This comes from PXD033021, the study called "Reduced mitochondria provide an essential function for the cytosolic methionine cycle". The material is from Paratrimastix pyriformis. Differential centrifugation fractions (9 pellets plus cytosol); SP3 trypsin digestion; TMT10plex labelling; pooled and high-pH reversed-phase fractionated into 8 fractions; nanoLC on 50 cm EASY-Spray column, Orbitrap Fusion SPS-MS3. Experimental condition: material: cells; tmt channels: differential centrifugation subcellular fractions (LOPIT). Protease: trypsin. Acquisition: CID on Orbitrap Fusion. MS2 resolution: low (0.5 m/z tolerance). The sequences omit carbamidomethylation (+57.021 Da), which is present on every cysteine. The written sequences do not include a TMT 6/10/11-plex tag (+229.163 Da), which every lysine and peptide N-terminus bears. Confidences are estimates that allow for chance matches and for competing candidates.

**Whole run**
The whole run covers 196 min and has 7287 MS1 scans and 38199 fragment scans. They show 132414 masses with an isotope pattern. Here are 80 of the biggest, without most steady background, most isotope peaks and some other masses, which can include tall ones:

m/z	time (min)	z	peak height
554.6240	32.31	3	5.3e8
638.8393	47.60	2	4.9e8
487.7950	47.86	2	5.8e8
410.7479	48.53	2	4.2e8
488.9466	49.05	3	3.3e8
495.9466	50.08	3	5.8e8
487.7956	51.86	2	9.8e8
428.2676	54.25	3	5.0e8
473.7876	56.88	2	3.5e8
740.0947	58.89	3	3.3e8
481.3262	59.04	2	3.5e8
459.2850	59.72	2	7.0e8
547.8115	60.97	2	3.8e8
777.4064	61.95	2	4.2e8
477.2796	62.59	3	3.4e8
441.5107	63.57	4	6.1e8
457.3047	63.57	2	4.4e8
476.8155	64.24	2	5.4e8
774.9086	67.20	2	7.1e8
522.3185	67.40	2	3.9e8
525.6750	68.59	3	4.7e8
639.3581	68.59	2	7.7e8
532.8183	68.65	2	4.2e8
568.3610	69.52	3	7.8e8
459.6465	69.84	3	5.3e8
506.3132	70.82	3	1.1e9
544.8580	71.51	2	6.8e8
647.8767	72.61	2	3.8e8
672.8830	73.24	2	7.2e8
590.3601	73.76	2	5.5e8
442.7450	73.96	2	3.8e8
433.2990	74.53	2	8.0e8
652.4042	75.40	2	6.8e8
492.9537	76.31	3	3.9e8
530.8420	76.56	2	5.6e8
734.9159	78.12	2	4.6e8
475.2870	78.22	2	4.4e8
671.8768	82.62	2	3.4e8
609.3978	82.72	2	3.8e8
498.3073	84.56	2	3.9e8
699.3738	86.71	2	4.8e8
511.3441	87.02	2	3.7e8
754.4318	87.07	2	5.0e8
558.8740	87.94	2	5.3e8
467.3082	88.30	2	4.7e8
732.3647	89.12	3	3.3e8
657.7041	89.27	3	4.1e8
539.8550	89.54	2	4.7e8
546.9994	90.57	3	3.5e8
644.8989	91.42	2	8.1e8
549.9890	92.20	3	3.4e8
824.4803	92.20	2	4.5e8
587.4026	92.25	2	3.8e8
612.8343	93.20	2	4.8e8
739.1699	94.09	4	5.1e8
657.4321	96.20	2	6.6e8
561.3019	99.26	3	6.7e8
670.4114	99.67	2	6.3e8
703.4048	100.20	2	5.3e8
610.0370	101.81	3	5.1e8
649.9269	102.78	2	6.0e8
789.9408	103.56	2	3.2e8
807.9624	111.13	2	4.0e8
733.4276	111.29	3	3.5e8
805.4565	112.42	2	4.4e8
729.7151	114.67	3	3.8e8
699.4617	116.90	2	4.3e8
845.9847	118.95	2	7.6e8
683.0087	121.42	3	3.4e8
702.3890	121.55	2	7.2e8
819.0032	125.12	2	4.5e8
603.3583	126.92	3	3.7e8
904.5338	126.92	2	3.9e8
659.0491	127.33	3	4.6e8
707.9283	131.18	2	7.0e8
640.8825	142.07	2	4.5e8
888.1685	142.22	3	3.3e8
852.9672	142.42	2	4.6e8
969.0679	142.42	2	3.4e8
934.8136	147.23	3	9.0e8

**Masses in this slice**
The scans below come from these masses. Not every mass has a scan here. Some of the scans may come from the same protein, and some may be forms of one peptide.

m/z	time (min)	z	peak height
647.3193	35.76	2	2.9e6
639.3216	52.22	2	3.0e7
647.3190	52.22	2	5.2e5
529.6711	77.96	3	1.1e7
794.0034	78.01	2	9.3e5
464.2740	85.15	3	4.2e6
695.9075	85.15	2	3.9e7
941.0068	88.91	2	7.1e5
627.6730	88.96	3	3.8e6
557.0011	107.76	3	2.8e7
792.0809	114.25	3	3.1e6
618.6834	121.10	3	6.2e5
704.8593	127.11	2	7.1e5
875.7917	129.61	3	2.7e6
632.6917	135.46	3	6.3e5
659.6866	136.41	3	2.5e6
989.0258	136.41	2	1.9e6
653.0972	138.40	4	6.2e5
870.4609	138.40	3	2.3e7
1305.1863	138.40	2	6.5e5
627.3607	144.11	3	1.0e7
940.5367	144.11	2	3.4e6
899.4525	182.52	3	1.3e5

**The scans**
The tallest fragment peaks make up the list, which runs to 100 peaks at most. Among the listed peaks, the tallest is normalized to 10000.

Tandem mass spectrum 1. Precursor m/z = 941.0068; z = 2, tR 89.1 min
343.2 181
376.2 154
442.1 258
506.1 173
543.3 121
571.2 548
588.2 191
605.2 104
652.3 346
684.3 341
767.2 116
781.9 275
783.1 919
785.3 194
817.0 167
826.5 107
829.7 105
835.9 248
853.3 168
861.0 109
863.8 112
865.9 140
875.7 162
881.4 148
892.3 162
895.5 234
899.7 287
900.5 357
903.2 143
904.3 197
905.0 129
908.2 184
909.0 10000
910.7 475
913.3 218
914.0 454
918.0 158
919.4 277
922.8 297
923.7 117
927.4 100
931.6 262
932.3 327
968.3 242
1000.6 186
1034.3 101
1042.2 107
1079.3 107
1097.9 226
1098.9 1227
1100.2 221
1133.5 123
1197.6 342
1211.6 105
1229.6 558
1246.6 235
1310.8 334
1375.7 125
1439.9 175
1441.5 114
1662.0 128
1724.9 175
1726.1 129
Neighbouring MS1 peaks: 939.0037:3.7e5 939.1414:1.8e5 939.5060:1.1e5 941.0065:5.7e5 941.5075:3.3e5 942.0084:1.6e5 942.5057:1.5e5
Assignment: LVELTQSNDEM[Oxidation]K (prob. 99%)
Protein: Alpha-actinin A (PAPYR_10900, A0ABQ8U4V7)
Fragment assignments:
- 442.1: b2
- 571.2: b3
- 652.3: y3
- 684.3: b4
- 895.5: b6-H2O
- 968.3: y6
- 1197.6: y8
- 1229.6: b9
- 1310.8: y9

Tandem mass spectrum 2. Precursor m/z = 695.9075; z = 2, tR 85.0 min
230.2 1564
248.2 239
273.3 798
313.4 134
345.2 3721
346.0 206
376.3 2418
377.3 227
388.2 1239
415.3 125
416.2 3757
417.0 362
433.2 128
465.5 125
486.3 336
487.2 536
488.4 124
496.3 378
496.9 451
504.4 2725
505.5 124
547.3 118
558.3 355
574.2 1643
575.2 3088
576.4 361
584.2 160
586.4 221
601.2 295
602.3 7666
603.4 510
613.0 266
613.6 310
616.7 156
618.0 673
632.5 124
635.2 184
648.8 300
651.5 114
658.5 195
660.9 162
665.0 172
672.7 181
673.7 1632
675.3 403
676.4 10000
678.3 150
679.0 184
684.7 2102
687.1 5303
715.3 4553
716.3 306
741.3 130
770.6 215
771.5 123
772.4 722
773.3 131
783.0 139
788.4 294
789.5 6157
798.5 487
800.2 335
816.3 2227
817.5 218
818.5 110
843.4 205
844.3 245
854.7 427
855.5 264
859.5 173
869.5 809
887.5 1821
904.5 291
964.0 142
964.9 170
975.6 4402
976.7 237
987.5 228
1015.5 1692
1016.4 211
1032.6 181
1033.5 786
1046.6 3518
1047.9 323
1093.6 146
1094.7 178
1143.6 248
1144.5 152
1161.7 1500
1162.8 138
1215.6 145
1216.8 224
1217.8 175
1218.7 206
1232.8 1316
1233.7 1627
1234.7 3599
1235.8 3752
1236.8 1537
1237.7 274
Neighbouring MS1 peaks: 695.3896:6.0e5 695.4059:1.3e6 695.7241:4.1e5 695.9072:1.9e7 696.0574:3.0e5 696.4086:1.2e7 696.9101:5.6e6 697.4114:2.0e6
Assignment: DAWITAQK (prob. 99%)
Protein: Alpha-actinin A (PAPYR_10900, A0ABQ8U4V7)
Fragment assignments:
- 345.2: b1
- 376.3: y1
- 377.3: y1 13C
- 388.2: a2
- 416.2: b2
- 417.0: b2 13C
- 486.3: y2-H2O
- 487.2: y2-NH3
- 488.4: y2-NH3 13C
- 504.4: y2
- 505.5: y2 13C
- 558.3: y3-NH3
- 574.2: a3
- 575.2: y3
- 576.4: y3 13C
- 602.3: b3
- 603.4: b3 13C
- 676.4: y4
- 687.1: precursor-H2O(2+)
- 715.3: b4
- 716.3: b4 13C
- 772.4: y5-NH3
- 773.3: y5-NH3 13C
- 788.4: a5
- 789.5: y5
- 798.5: b5-H2O
- 816.3: b5
- 817.5: b5 13C
- 869.5: b6-H2O
- 887.5: b6
- 975.6: y6
- 976.7: y6 13C
- 987.5: a7
- 1015.5: b7
- 1016.4: b7 13C
- 1046.6: y7

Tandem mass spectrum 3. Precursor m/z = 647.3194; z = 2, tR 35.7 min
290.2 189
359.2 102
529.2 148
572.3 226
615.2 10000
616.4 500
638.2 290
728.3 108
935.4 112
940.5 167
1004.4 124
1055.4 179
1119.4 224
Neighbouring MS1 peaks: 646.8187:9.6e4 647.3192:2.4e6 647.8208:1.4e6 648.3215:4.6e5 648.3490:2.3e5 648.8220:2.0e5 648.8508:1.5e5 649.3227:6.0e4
Assignment: EAVAQM[Oxidation]EDR (prob. 90%)
Protein: Alpha-actinin A (PAPYR_10900, A0ABQ8U4V7)
Fragment assignments:
- 290.2: y2
- 359.2: b1
- 529.2: b3
- 572.3: a4
- 638.2: precursor-H2O(2+)
- 728.3: b5
- 1004.4: b7
- 1119.4: b8

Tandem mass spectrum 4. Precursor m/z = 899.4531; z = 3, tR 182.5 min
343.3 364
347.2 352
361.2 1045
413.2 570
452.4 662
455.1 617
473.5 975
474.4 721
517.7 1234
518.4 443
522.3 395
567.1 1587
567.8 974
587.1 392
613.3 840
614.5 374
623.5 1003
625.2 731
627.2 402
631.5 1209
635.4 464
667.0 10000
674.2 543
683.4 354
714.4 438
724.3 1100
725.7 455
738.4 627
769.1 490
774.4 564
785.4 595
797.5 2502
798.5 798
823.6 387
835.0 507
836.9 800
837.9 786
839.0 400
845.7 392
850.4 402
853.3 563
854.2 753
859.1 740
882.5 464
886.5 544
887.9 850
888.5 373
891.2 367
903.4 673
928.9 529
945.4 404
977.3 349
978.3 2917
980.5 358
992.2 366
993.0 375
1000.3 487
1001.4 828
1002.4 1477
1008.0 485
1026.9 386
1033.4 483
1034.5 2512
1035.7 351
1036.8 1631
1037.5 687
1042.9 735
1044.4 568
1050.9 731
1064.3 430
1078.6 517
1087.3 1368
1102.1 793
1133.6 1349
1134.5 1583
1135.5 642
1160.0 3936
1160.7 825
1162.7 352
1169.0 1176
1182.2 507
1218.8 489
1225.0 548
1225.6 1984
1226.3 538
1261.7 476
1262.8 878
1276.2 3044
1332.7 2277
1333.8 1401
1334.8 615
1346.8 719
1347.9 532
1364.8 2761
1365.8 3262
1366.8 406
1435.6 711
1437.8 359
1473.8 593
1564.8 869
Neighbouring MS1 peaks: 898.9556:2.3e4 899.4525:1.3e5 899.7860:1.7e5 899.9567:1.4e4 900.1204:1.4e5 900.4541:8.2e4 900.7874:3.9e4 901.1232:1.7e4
Assignment: MLDANEMVQAPDELSVVTYLTQ (prob. 99%)
Protein: Alpha-actinin A (PAPYR_10900, A0ABQ8U4V7)
Fragment assignments:
- 361.2: y3 or b1
- 517.7: b7(2+)
- 631.5: b9(2+)
- 667.0: b10(2+)
- 724.3: y6
- 774.4: b5
- 903.4: b6
- 1034.5: b7
- 1036.8: b17(2+)
- 1087.3: b18(2+)
- 1133.6: b8
- 1134.5: y10-H2O
- 1135.5: y10-H2O 13C
- 1169.0: b19(2+)
- 1261.7: b9
- 1332.7: b10
- 1333.8: b10 13C
- 1364.8: y12
- 1435.6: y13

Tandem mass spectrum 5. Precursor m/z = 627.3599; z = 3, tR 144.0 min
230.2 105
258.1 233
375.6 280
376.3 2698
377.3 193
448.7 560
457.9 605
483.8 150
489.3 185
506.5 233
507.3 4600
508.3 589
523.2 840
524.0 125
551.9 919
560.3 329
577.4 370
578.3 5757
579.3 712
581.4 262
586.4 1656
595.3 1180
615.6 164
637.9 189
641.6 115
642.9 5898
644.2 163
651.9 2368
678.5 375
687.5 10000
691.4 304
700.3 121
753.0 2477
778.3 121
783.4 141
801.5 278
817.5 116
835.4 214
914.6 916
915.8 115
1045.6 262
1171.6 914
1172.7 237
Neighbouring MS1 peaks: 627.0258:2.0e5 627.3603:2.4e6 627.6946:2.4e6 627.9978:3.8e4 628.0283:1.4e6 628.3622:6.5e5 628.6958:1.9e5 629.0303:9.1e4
Assignment: LEVETIMGSIAMK (prob. 99%)
Protein: Alpha-actinin A (PAPYR_10900, A0ABQ8U4V7)
Fragment assignments:
- 376.3: y1
- 377.3: y1 13C
- 448.7: b6-H2O(2+)
- 457.9: b6(2+)
- 507.3: y2
- 508.3: y2 13C
- 523.2: b7(2+)
- 551.9: b8(2+)
- 560.3: y3-H2O
- 578.3: y3
- 579.3: y3 13C
- 586.4: b9-H2O(2+)
- 595.3: b9(2+)
- 642.9: b10-H2O(2+)
- 651.9: b10(2+)
- 678.5: b11-H2O(2+)
- 687.5: b11(2+)
- 691.4: y4
- 753.0: b12(2+)
- 801.5: b5
- 835.4: y6
- 914.6: b6
- 1045.6: b7
- 1171.6: b9-H2O
- 1172.7: b9-H2O 13C

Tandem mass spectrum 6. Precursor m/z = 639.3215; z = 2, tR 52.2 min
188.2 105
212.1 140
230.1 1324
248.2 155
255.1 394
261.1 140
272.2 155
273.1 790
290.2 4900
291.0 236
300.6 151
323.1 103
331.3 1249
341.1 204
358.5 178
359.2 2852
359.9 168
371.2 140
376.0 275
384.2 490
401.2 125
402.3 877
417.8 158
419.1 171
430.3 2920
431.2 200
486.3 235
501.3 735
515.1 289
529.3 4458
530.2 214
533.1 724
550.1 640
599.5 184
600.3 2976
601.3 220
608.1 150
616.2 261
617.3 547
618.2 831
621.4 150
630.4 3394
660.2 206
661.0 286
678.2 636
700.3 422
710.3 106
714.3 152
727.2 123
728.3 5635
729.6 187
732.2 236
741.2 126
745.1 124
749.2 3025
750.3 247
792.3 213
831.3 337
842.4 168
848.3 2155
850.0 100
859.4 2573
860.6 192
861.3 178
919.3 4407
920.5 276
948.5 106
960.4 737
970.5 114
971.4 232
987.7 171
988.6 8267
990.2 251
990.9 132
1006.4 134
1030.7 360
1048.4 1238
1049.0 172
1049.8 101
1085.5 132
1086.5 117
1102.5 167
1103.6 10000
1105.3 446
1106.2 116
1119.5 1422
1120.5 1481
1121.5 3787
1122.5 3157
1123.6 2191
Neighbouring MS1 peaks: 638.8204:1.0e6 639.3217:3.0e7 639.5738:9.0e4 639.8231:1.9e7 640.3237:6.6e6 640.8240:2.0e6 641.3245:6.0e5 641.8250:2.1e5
Against scan 3, the neutral mass is about 16.00 Da lighter. Recurring here: that scan's b1, b3, b5 and y2. Moved by the same mass: scan 3's b7 to 988.6, b8 to 1103.6.
Assignment: EAVAQMEDR (prob. 99%)
Protein: Alpha-actinin A (PAPYR_10900, A0ABQ8U4V7)
Fragment assignments:
- 273.1: y2-NH3
- 290.2: y2
- 331.3: a1
- 359.2: b1
- 402.3: a2
- 430.3: b2
- 431.2: b2 13C
- 501.3: a3
- 529.3: b3
- 530.2: b3 13C
- 533.1: y4-NH3
- 550.1: y4
- 600.3: b4
- 601.3: b4 13C
- 630.4: precursor-H2O(2+)
- 660.2: y5-H2O
- 678.2: y5
- 700.3: a5
- 728.3: b5
- 732.2: y6-NH3
- 749.2: y6
- 750.3: y6 13C
- 848.3: y7
- 859.4: b6
- 919.3: y8
- 920.5: y8 13C
- 960.4: a7
- 971.4: b7-NH3
- 988.6: b7
- 1103.6: b8

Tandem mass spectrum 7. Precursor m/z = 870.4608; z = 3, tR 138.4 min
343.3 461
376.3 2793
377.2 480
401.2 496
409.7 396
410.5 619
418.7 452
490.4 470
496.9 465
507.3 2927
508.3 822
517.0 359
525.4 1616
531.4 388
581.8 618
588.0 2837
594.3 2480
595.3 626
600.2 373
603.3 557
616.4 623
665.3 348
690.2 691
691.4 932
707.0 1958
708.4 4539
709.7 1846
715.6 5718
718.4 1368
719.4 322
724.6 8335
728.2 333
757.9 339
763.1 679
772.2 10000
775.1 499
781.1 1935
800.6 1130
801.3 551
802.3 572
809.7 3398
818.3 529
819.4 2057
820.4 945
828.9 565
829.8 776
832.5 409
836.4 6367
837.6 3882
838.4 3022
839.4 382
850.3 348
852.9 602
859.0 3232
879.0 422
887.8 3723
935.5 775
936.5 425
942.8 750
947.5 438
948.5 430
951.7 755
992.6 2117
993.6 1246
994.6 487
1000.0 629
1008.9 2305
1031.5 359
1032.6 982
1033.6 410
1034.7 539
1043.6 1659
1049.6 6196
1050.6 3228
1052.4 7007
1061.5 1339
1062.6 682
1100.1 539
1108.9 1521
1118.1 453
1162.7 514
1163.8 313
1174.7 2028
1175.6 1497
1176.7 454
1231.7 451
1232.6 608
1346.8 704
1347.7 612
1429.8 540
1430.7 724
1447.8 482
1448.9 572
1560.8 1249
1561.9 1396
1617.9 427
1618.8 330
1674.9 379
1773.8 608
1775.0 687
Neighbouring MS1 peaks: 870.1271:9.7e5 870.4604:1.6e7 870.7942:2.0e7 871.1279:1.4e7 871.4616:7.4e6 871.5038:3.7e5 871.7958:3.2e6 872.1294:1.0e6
Assignment: IFLDNDNLGDTLGGVQNSMK (prob. 99%)
Protein: Alpha-actinin A (PAPYR_10900, A0ABQ8U4V7)
Fragment assignments:
- 343.3: b1
- 376.3: y1
- 377.2: y1 13C
- 418.7: y5(2+)
- 490.4: b2
- 507.3: y2
- 508.3: y2 13C
- 525.4: y8(2+)
- 581.8: y9(2+)
- 588.0: b8(2+)
- 594.3: y3
- 595.3: y3 13C
- 691.4: y4-NH3
- 708.4: y4
- 715.6: b11-H2O(2+)
- 718.4: b4 or y12(2+)
- 724.6: b11(2+)
- 772.2: b12-H2O(2+)
- 775.1: y13(2+)
- 781.1: b12(2+)
- 800.6: b13-H2O(2+)
- 809.7: b13(2+)
- 819.4: y5-NH3
- 820.4: y5-NH3 13C
- 828.9: b14-H2O(2+)
- 832.5: b5
- 836.4: y5
- 837.6: y5 13C
- 887.8: b15(2+)
- 935.5: y6
- 936.5: y6 13C
- 947.5: b6
- 951.7: b16(2+)
- 992.6: y7
- 993.6: y7 13C
- 1008.9: b17(2+)
- 1031.5: y8-H2O
- 1032.6: y8-NH3
- 1033.6: y8-NH3 13C
- 1049.6: y8
- 1050.6: y8 13C
- 1052.4: b18(2+)
- 1061.5: b7
- 1062.6: b7 13C
- 1162.7: y9
- 1163.8: y9 13C
- 1174.7: b8
- 1175.6: b8 13C
- 1231.7: b9
- 1346.8: b10
- 1347.7: b10 13C
- 1430.7: b11-NH3
- 1447.8: b11
- 1560.8: b12
- 1561.9: b12 13C
- 1617.9: b13
- 1618.8: b13 13C
- 1674.9: b14

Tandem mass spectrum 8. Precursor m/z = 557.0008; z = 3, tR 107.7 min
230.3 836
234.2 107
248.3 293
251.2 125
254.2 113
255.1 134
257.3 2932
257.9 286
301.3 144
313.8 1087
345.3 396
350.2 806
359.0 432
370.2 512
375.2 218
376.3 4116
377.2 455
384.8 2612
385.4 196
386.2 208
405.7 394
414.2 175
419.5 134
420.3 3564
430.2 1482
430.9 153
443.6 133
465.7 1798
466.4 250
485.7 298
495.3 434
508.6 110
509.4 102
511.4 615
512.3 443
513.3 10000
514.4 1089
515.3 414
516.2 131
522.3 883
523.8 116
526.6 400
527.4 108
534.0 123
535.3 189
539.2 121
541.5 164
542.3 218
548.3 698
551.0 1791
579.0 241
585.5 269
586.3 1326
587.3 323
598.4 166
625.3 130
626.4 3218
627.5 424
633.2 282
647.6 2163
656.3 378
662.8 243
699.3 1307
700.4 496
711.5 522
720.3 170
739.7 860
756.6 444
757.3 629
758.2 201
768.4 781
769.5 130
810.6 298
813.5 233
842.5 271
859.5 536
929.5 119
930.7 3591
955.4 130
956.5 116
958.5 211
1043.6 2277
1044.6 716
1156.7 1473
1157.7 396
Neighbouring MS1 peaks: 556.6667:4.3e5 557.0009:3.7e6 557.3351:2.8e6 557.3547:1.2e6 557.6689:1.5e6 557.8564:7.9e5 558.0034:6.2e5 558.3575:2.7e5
Assignment: DGLALCALIHK (prob. 99%)
Protein: Alpha-actinin A (PAPYR_10900, A0ABQ8U4V7)
Fragment assignments:
- 257.3: y2(2+)
- 313.8: y3(2+)
- 345.3: b1
- 350.2: b5(2+)
- 370.2: y4(2+)
- 376.3: y1
- 377.2: y1 13C
- 405.7: y5(2+)
- 430.2: b6(2+)
- 465.7: b7(2+)
- 485.7: y6(2+)
- 495.3: y2-H2O
- 513.3: y2
- 514.4: y2 13C
- 522.3: b8(2+)
- 542.3: y7(2+)
- 551.0: precursor-H2O(3+)
- 579.0: b9(2+)
- 586.3: b4
- 587.3: b4 13C
- 626.4: y3
- 627.5: y3 13C
- 647.6: b10(2+)
- 699.3: b5
- 700.4: b5 13C
- 739.7: y4
- 810.6: y5
- 859.5: b6
- 1043.6: b8
- 1044.6: b8 13C
- 1156.7: b9
- 1157.7: b9 13C

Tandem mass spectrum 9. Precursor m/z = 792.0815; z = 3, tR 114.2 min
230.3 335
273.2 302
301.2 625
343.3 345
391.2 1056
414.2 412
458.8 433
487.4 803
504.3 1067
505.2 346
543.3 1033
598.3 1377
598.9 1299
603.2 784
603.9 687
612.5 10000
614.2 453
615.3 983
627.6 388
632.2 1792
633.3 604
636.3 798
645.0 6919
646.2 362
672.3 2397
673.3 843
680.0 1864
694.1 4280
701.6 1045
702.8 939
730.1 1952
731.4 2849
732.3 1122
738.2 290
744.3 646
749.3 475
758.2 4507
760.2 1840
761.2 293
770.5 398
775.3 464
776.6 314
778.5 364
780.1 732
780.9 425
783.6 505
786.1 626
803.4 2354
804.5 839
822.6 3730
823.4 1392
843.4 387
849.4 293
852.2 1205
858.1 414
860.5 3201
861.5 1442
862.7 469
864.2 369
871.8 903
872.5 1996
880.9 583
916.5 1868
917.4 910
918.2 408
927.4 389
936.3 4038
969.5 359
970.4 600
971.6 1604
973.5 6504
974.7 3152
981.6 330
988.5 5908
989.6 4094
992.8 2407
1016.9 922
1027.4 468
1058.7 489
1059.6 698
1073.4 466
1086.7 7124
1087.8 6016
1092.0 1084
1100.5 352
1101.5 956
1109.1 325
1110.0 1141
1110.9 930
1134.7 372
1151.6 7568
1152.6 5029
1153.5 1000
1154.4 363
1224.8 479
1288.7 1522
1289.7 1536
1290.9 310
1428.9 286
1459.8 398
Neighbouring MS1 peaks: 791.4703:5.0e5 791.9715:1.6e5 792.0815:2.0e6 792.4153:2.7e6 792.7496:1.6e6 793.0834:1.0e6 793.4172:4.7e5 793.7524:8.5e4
Assignment: LAEEMLGLHYQEVQISER (prob. 99%)
Protein: Alpha-actinin A (PAPYR_10900, A0ABQ8U4V7)
Fragment assignments:
- 343.3: b1
- 391.2: y3
- 414.2: b2
- 504.3: y4
- 505.2: y4 13C
- 543.3: b3
- 612.5: b9(2+)
- 615.3: y5-NH3
- 632.2: y5
- 633.3: y5 13C
- 645.0: y10(2+)
- 672.3: b4
- 673.3: b4 13C
- 694.1: b10(2+)
- 701.6: y11(2+)
- 730.1: y12(2+)
- 731.4: y6
- 732.3: y6 13C
- 758.2: b11(2+)
- 803.4: b5
- 804.5: b5 13C
- 822.6: b12(2+)
- 852.2: y14(2+)
- 860.5: y7
- 861.5: y7 13C
- 871.8: b13(2+)
- 916.5: b6
- 917.4: b6 13C
- 936.3: b14(2+)
- 970.4: y8-H2O
- 971.6: y8-NH3
- 973.5: b7
- 974.7: b7 13C
- 988.5: y8
- 989.6: y8 13C
- 992.8: b15(2+)
- 1016.9: y17(2+)
- 1086.7: b8
- 1087.8: b8 13C
- 1100.5: b17(2+)
- 1151.6: y9
- 1152.6: y9 13C
- 1288.7: y10
- 1289.7: y10 13C

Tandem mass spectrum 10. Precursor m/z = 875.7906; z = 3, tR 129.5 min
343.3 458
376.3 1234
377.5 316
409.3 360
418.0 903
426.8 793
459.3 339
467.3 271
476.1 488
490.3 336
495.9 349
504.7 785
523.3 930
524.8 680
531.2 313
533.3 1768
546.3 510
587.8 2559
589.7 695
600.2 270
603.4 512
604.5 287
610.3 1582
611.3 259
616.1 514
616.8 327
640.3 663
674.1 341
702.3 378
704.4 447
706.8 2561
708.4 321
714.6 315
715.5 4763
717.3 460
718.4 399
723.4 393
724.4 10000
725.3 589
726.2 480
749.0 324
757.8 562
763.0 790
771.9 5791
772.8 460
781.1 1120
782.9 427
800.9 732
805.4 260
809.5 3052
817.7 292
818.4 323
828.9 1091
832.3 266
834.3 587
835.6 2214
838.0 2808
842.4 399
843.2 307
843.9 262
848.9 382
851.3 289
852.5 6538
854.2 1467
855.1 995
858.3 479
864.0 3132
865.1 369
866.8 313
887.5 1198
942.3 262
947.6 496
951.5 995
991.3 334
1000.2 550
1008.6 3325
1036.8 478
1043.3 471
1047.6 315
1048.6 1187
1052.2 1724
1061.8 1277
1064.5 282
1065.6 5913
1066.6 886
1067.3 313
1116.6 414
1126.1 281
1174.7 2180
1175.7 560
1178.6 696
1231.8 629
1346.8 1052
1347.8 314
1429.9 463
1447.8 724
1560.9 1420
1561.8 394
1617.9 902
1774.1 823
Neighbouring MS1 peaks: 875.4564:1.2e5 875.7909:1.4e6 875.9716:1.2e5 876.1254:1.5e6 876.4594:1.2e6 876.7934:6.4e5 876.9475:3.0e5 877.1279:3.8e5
Against scan 7, the neutral mass is about 15.99 Da heavier. The peaks in common include that scan's b11, b12, b12(2+), b13, b13(2+), b15(2+), b18(2+) and y1. Shifted by that mass, divided by the ion's charge: that scan's y2 to 523.3, y3 to 610.3, y4 to 724.4, y5 to 852.5, y5(2+) to 426.8.
Assignment: IFLDNDNLGDTLGGVQNSM[Oxidation]K (prob. 99%)
Protein: Alpha-actinin A (PAPYR_10900, A0ABQ8U4V7)
Fragment assignments:
- 343.3: b1
- 376.3: y1
- 426.8: y5(2+)
- 490.3: b2
- 523.3: y2
- 533.3: y8(2+)
- 587.8: b8(2+)
- 603.4: b3
- 610.3: y3
- 611.3: y3 13C
- 674.1: b10(2+)
- 715.5: b11-H2O(2+)
- 724.4: y4
- 725.3: y4 13C
- 771.9: b12-H2O(2+)
- 781.1: b12(2+)
- 809.5: b13(2+)
- 828.9: b14-H2O(2+)
- 838.0: b14(2+)
- 852.5: y5
- 887.5: b15(2+)
- 947.6: b6
- 951.5: y6 or b16(2+)
- 1008.6: y7
- 1047.6: y8-H2O
- 1048.6: y8-NH3
- 1052.2: b18(2+)
- 1065.6: y8
- 1066.6: y8 13C
- 1116.6: b19-H2O(2+)
- 1174.7: b8
- 1175.7: b8 13C
- 1178.6: y9
- 1231.8: b9
- 1346.8: b10
- 1347.8: b10 13C
- 1447.8: b11
- 1560.9: b12
- 1561.8: b12 13C
- 1617.9: b13
- 1774.1: b15

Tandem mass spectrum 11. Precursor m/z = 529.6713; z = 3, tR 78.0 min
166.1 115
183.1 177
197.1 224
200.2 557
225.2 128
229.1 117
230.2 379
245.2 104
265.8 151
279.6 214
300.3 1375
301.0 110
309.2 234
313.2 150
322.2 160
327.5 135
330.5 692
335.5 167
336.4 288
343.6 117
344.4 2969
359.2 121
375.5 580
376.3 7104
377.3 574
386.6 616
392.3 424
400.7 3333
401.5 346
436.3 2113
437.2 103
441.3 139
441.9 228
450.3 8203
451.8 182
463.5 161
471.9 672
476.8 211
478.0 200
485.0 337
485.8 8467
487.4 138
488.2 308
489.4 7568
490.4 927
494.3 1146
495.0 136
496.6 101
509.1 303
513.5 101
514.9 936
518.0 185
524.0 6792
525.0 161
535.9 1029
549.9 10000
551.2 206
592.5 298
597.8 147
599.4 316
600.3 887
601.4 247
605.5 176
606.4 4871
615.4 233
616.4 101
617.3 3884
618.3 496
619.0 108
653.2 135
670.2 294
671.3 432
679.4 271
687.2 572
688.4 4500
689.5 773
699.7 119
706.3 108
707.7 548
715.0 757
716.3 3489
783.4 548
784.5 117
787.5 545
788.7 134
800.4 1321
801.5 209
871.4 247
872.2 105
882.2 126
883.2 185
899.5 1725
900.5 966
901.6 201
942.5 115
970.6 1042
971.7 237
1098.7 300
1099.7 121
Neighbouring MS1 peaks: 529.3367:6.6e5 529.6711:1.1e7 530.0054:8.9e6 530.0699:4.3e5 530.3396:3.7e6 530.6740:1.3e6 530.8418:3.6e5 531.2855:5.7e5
Assignment: RATELVAQLK (prob. 99%)
Protein: Alpha-actinin A (PAPYR_10900, A0ABQ8U4V7)
Fragment assignments:
- 279.6: b3(2+)
- 309.2: y3(2+)
- 344.4: b4(2+)
- 376.3: y1
- 377.3: y1 13C
- 400.7: b5(2+)
- 450.3: b6(2+)
- 485.8: b7(2+)
- 489.4: y2
- 490.4: y2 13C
- 524.0: precursor-H2O(3+)
- 549.9: b8(2+)
- 599.4: y3-H2O
- 600.3: y3-NH3
- 606.4: b9(2+)
- 617.3: y3
- 618.3: y3 13C
- 687.2: b4
- 688.4: y4
- 689.5: y4 13C
- 783.4: b5-NH3
- 784.5: b5-NH3 13C
- 787.5: y5
- 800.4: b5
- 801.5: b5 13C
- 899.5: b6
- 970.6: b7
- 971.7: b7 13C
- 1098.7: b8
- 1099.7: b8 13C

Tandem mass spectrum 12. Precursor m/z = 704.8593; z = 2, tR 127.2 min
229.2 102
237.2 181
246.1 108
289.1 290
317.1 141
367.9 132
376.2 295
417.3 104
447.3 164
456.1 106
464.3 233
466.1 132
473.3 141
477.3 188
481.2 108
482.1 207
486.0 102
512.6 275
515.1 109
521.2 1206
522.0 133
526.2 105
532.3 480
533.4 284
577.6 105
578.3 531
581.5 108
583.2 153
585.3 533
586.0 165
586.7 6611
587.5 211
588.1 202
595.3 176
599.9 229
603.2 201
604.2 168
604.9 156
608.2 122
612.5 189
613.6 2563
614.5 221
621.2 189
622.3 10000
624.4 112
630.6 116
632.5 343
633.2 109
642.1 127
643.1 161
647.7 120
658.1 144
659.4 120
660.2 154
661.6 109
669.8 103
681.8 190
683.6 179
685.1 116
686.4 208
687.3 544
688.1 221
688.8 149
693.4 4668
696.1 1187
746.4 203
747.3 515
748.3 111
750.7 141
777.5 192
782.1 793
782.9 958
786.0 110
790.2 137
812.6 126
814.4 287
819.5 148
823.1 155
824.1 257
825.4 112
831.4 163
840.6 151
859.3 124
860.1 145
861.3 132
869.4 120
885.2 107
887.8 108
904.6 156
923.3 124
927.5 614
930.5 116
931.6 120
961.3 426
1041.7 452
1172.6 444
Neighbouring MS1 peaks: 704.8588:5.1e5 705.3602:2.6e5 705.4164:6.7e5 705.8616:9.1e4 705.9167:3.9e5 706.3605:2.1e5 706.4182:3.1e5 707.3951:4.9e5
Assignment: ANAVDNLNMAF (prob. 80%); else anything else (prob. 20%)
Protein: Alpha-actinin A (PAPYR_10900, A0ABQ8U4V7), if the peptide is right
Fragment assignments:
- 464.3: y4-H2O
- 482.1: y4
- 578.3: y5-NH3
- 585.3: b4
- 696.1: precursor-H2O(2+)
- 814.4: b6
- 927.5: b7
- 1041.7: b8
- 1172.6: b9

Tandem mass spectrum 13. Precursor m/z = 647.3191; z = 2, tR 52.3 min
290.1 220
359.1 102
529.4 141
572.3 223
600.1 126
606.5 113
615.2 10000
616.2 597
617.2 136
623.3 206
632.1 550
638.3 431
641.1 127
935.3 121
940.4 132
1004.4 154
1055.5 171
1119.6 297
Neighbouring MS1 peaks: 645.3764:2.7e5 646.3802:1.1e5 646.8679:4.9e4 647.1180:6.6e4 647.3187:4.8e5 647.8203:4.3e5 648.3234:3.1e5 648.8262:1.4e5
The same precursor as scan 3, but 17 min later. Shared peaks include that scan's b1, b7, b8 and y2.
Assignment: EAVAQM[Oxidation]EDR (prob. 90%)
Protein: Alpha-actinin A (PAPYR_10900, A0ABQ8U4V7)
Fragment assignments:
- 290.1: y2
- 359.1: b1
- 572.3: a4
- 638.3: precursor-H2O(2+)
- 1004.4: b7
- 1119.6: b8

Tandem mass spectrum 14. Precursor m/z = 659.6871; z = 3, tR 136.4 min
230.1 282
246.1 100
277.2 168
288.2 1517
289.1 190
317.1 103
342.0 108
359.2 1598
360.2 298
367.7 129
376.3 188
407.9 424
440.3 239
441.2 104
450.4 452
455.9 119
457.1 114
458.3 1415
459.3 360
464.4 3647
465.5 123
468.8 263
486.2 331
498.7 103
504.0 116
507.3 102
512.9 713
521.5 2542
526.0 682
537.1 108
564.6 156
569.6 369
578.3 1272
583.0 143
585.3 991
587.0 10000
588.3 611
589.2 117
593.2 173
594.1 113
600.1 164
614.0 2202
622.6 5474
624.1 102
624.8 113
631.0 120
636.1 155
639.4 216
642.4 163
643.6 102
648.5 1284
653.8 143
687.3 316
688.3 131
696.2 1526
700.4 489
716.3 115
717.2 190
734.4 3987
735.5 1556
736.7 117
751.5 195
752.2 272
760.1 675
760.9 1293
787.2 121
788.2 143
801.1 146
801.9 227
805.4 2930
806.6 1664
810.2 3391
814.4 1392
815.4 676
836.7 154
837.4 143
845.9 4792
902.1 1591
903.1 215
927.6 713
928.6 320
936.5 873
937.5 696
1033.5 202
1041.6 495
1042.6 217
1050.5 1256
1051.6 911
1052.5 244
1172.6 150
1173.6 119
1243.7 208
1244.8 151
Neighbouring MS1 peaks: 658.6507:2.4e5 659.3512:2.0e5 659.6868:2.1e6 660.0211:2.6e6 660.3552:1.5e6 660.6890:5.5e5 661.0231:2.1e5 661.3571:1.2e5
Assignment: ANAVDNLNMAFEVALR (prob. 99%)
Protein: Alpha-actinin A (PAPYR_10900, A0ABQ8U4V7)
Fragment assignments:
- 288.2: y2
- 359.2: y3
- 360.2: y3 13C
- 440.3: y4-H2O
- 458.3: y4
- 459.3: y4 13C
- 464.4: b7(2+)
- 468.8: y8(2+)
- 486.2: b3
- 521.5: b8(2+)
- 526.0: y9(2+)
- 585.3: b4
- 587.0: b9(2+)
- 622.6: b10(2+)
- 639.4: y11(2+)
- 696.2: b11(2+)
- 700.4: b5
- 734.4: y6
- 735.5: y6 13C
- 805.4: y7
- 806.6: y7 13C
- 810.2: b13(2+)
- 814.4: b6
- 815.4: b6 13C
- 845.9: b14(2+)
- 902.1: b15(2+)
- 927.6: b7
- 928.6: b7 13C
- 936.5: y8
- 1033.5: y9-NH3
- 1041.6: b8
- 1042.6: b8 13C
- 1050.5: y9
- 1051.6: y9 13C
- 1243.7: b10
- 1244.8: b10 13C

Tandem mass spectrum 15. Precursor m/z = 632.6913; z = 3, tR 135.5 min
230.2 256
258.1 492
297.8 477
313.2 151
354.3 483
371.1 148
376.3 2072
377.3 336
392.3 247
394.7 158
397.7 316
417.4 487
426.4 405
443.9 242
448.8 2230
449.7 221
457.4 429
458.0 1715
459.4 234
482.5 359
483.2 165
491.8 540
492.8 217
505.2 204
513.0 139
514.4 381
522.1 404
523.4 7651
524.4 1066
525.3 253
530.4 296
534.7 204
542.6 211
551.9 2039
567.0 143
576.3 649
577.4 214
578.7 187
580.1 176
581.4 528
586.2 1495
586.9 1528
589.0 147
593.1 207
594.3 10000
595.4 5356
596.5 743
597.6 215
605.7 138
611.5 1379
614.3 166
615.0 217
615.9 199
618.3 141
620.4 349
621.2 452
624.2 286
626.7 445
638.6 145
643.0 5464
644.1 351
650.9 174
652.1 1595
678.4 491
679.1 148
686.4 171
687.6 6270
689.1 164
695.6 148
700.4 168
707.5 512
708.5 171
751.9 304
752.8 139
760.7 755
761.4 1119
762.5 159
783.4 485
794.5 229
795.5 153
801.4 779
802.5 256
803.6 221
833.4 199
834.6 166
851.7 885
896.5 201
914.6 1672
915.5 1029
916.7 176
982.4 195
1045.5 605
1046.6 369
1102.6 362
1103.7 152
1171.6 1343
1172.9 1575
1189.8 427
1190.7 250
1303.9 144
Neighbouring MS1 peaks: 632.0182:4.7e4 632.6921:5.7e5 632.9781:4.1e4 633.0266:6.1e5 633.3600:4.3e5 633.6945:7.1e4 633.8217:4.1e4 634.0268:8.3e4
Compared with scan 5, the neutral mass is about 15.99 Da heavier. The peaks in common include that scan's b5, b6, b6(2+), b7, b8(2+), b10(2+), b11(2+) and y1. Shifted by that mass: scan 5's y3 to 594.3, y4 to 707.5, y6 to 851.7.
Assignment: LEVETIMGSIAM[Oxidation]K (prob. 99%)
Protein: Alpha-actinin A (PAPYR_10900, A0ABQ8U4V7)
Fragment assignments:
- 376.3: y1
- 377.3: y1 13C
- 426.4: y6(2+)
- 448.8: b6-H2O(2+)
- 458.0: b6(2+)
- 491.8: y7(2+)
- 523.4: y2 or b7(2+)
- 551.9: b8(2+)
- 586.2: b9-H2O(2+)
- 594.3: y3
- 643.0: b10-H2O(2+)
- 652.1: b10(2+)
- 687.6: b11(2+)
- 707.5: y4
- 708.5: y4 13C
- 783.4: b5-H2O
- 794.5: y5
- 795.5: y5 13C
- 801.4: b5
- 802.5: b5 13C
- 851.7: y6
- 914.6: b6
- 915.5: b6 13C
- 1045.5: b7
- 1046.6: b7 13C
- 1102.6: b8
- 1103.7: b8 13C
- 1171.6: b9-H2O
- 1189.8: b9
- 1190.7: b9 13C

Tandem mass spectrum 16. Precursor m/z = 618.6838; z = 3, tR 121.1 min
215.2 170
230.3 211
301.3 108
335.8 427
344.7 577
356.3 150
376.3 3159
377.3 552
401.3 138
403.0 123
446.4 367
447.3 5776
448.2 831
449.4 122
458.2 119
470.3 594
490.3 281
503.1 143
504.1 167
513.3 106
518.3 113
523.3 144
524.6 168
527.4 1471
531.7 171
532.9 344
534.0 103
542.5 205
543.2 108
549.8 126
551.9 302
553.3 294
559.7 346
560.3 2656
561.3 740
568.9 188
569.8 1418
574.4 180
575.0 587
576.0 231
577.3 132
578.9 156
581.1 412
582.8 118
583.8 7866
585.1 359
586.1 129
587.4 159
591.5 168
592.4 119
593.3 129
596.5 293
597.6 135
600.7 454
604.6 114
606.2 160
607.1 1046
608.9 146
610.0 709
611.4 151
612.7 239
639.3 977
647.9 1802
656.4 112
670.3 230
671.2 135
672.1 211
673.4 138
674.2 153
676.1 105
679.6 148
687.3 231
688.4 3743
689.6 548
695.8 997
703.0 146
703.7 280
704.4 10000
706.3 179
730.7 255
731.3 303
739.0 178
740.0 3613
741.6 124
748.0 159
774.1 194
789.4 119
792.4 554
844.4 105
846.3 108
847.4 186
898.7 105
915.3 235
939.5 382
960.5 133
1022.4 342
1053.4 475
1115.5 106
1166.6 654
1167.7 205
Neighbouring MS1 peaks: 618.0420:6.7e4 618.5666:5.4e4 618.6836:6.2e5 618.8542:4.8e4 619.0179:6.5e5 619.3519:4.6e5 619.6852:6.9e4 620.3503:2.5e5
Assignment: AFTGWM[Oxidation]NIQLAK (prob. 99%)
Protein: Alpha-actinin A (PAPYR_10900, A0ABQ8U4V7)
Fragment assignments:
- 344.7: y4(2+)
- 376.3: y1
- 377.3: y1 13C
- 447.3: y2
- 470.3: b6(2+)
- 527.4: b7(2+)
- 560.3: y3
- 561.3: y3 13C
- 583.8: b8(2+)
- 639.3: b9-H2O(2+) or b9-NH3(2+)
- 647.9: b9(2+)
- 688.4: y4
- 740.0: b11(2+)
- 792.4: b5
- 939.5: b6
- 1053.4: b7
- 1166.6: b8
- 1167.7: b8 13C

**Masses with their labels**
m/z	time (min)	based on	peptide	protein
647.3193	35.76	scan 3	EAVAQM[Oxidation]EDR	Alpha-actinin A (A0ABQ8U4V7)
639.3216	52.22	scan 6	EAVAQMEDR	Alpha-actinin A (A0ABQ8U4V7)
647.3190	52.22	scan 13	EAVAQM[Oxidation]EDR	Alpha-actinin A (A0ABQ8U4V7)
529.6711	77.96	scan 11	RATELVAQLK	Alpha-actinin A (A0ABQ8U4V7)
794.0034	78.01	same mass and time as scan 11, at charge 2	RATELVAQLK	Alpha-actinin A (A0ABQ8U4V7)
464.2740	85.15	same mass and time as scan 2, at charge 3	DAWITAQK	Alpha-actinin A (A0ABQ8U4V7)
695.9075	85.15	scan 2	DAWITAQK	Alpha-actinin A (A0ABQ8U4V7)
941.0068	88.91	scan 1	LVELTQSNDEM[Oxidation]K	Alpha-actinin A (A0ABQ8U4V7)
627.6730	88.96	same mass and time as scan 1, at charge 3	LVELTQSNDEM[Oxidation]K	Alpha-actinin A (A0ABQ8U4V7)
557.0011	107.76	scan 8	DGLALCALIHK	Alpha-actinin A (A0ABQ8U4V7)
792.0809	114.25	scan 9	LAEEMLGLHYQEVQISER	Alpha-actinin A (A0ABQ8U4V7)
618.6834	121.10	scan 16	AFTGWM[Oxidation]NIQLAK	Alpha-actinin A (A0ABQ8U4V7)
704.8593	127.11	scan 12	ANAVDNLNMAF (uncertain)	Alpha-actinin A (A0ABQ8U4V7), if the peptide is right
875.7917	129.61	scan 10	IFLDNDNLGDTLGGVQNSM[Oxidation]K	Alpha-actinin A (A0ABQ8U4V7)
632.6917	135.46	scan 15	LEVETIMGSIAM[Oxidation]K	Alpha-actinin A (A0ABQ8U4V7)
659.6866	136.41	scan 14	ANAVDNLNMAFEVALR	Alpha-actinin A (A0ABQ8U4V7)
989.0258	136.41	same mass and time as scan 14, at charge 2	ANAVDNLNMAFEVALR	Alpha-actinin A (A0ABQ8U4V7)
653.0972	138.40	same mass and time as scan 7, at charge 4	IFLDNDNLGDTLGGVQNSMK	Alpha-actinin A (A0ABQ8U4V7)
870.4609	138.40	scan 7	IFLDNDNLGDTLGGVQNSMK	Alpha-actinin A (A0ABQ8U4V7)
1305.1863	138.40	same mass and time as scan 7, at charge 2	IFLDNDNLGDTLGGVQNSMK	Alpha-actinin A (A0ABQ8U4V7)
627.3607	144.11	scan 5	LEVETIMGSIAMK	Alpha-actinin A (A0ABQ8U4V7)
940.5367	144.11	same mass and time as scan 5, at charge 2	LEVETIMGSIAMK	Alpha-actinin A (A0ABQ8U4V7)
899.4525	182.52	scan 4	MLDANEMVQAPDELSVVTYLTQ	Alpha-actinin A (A0ABQ8U4V7)

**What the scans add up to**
- Scans 1, 2, 3, 4, 5, 6, 7, 8, 9, 10, 11, 13, 14, 15 and 16: 11 peptides of Alpha-actinin A (PAPYR_10900, A0ABQ8U4V7). These scans cover residues 6-13, 15-26, 155-165, 179-194, 201-222, 243-254, 260-278, 310-322, 444-463 and 486-503 of its 1554 residues. Scan 12 may belong here too.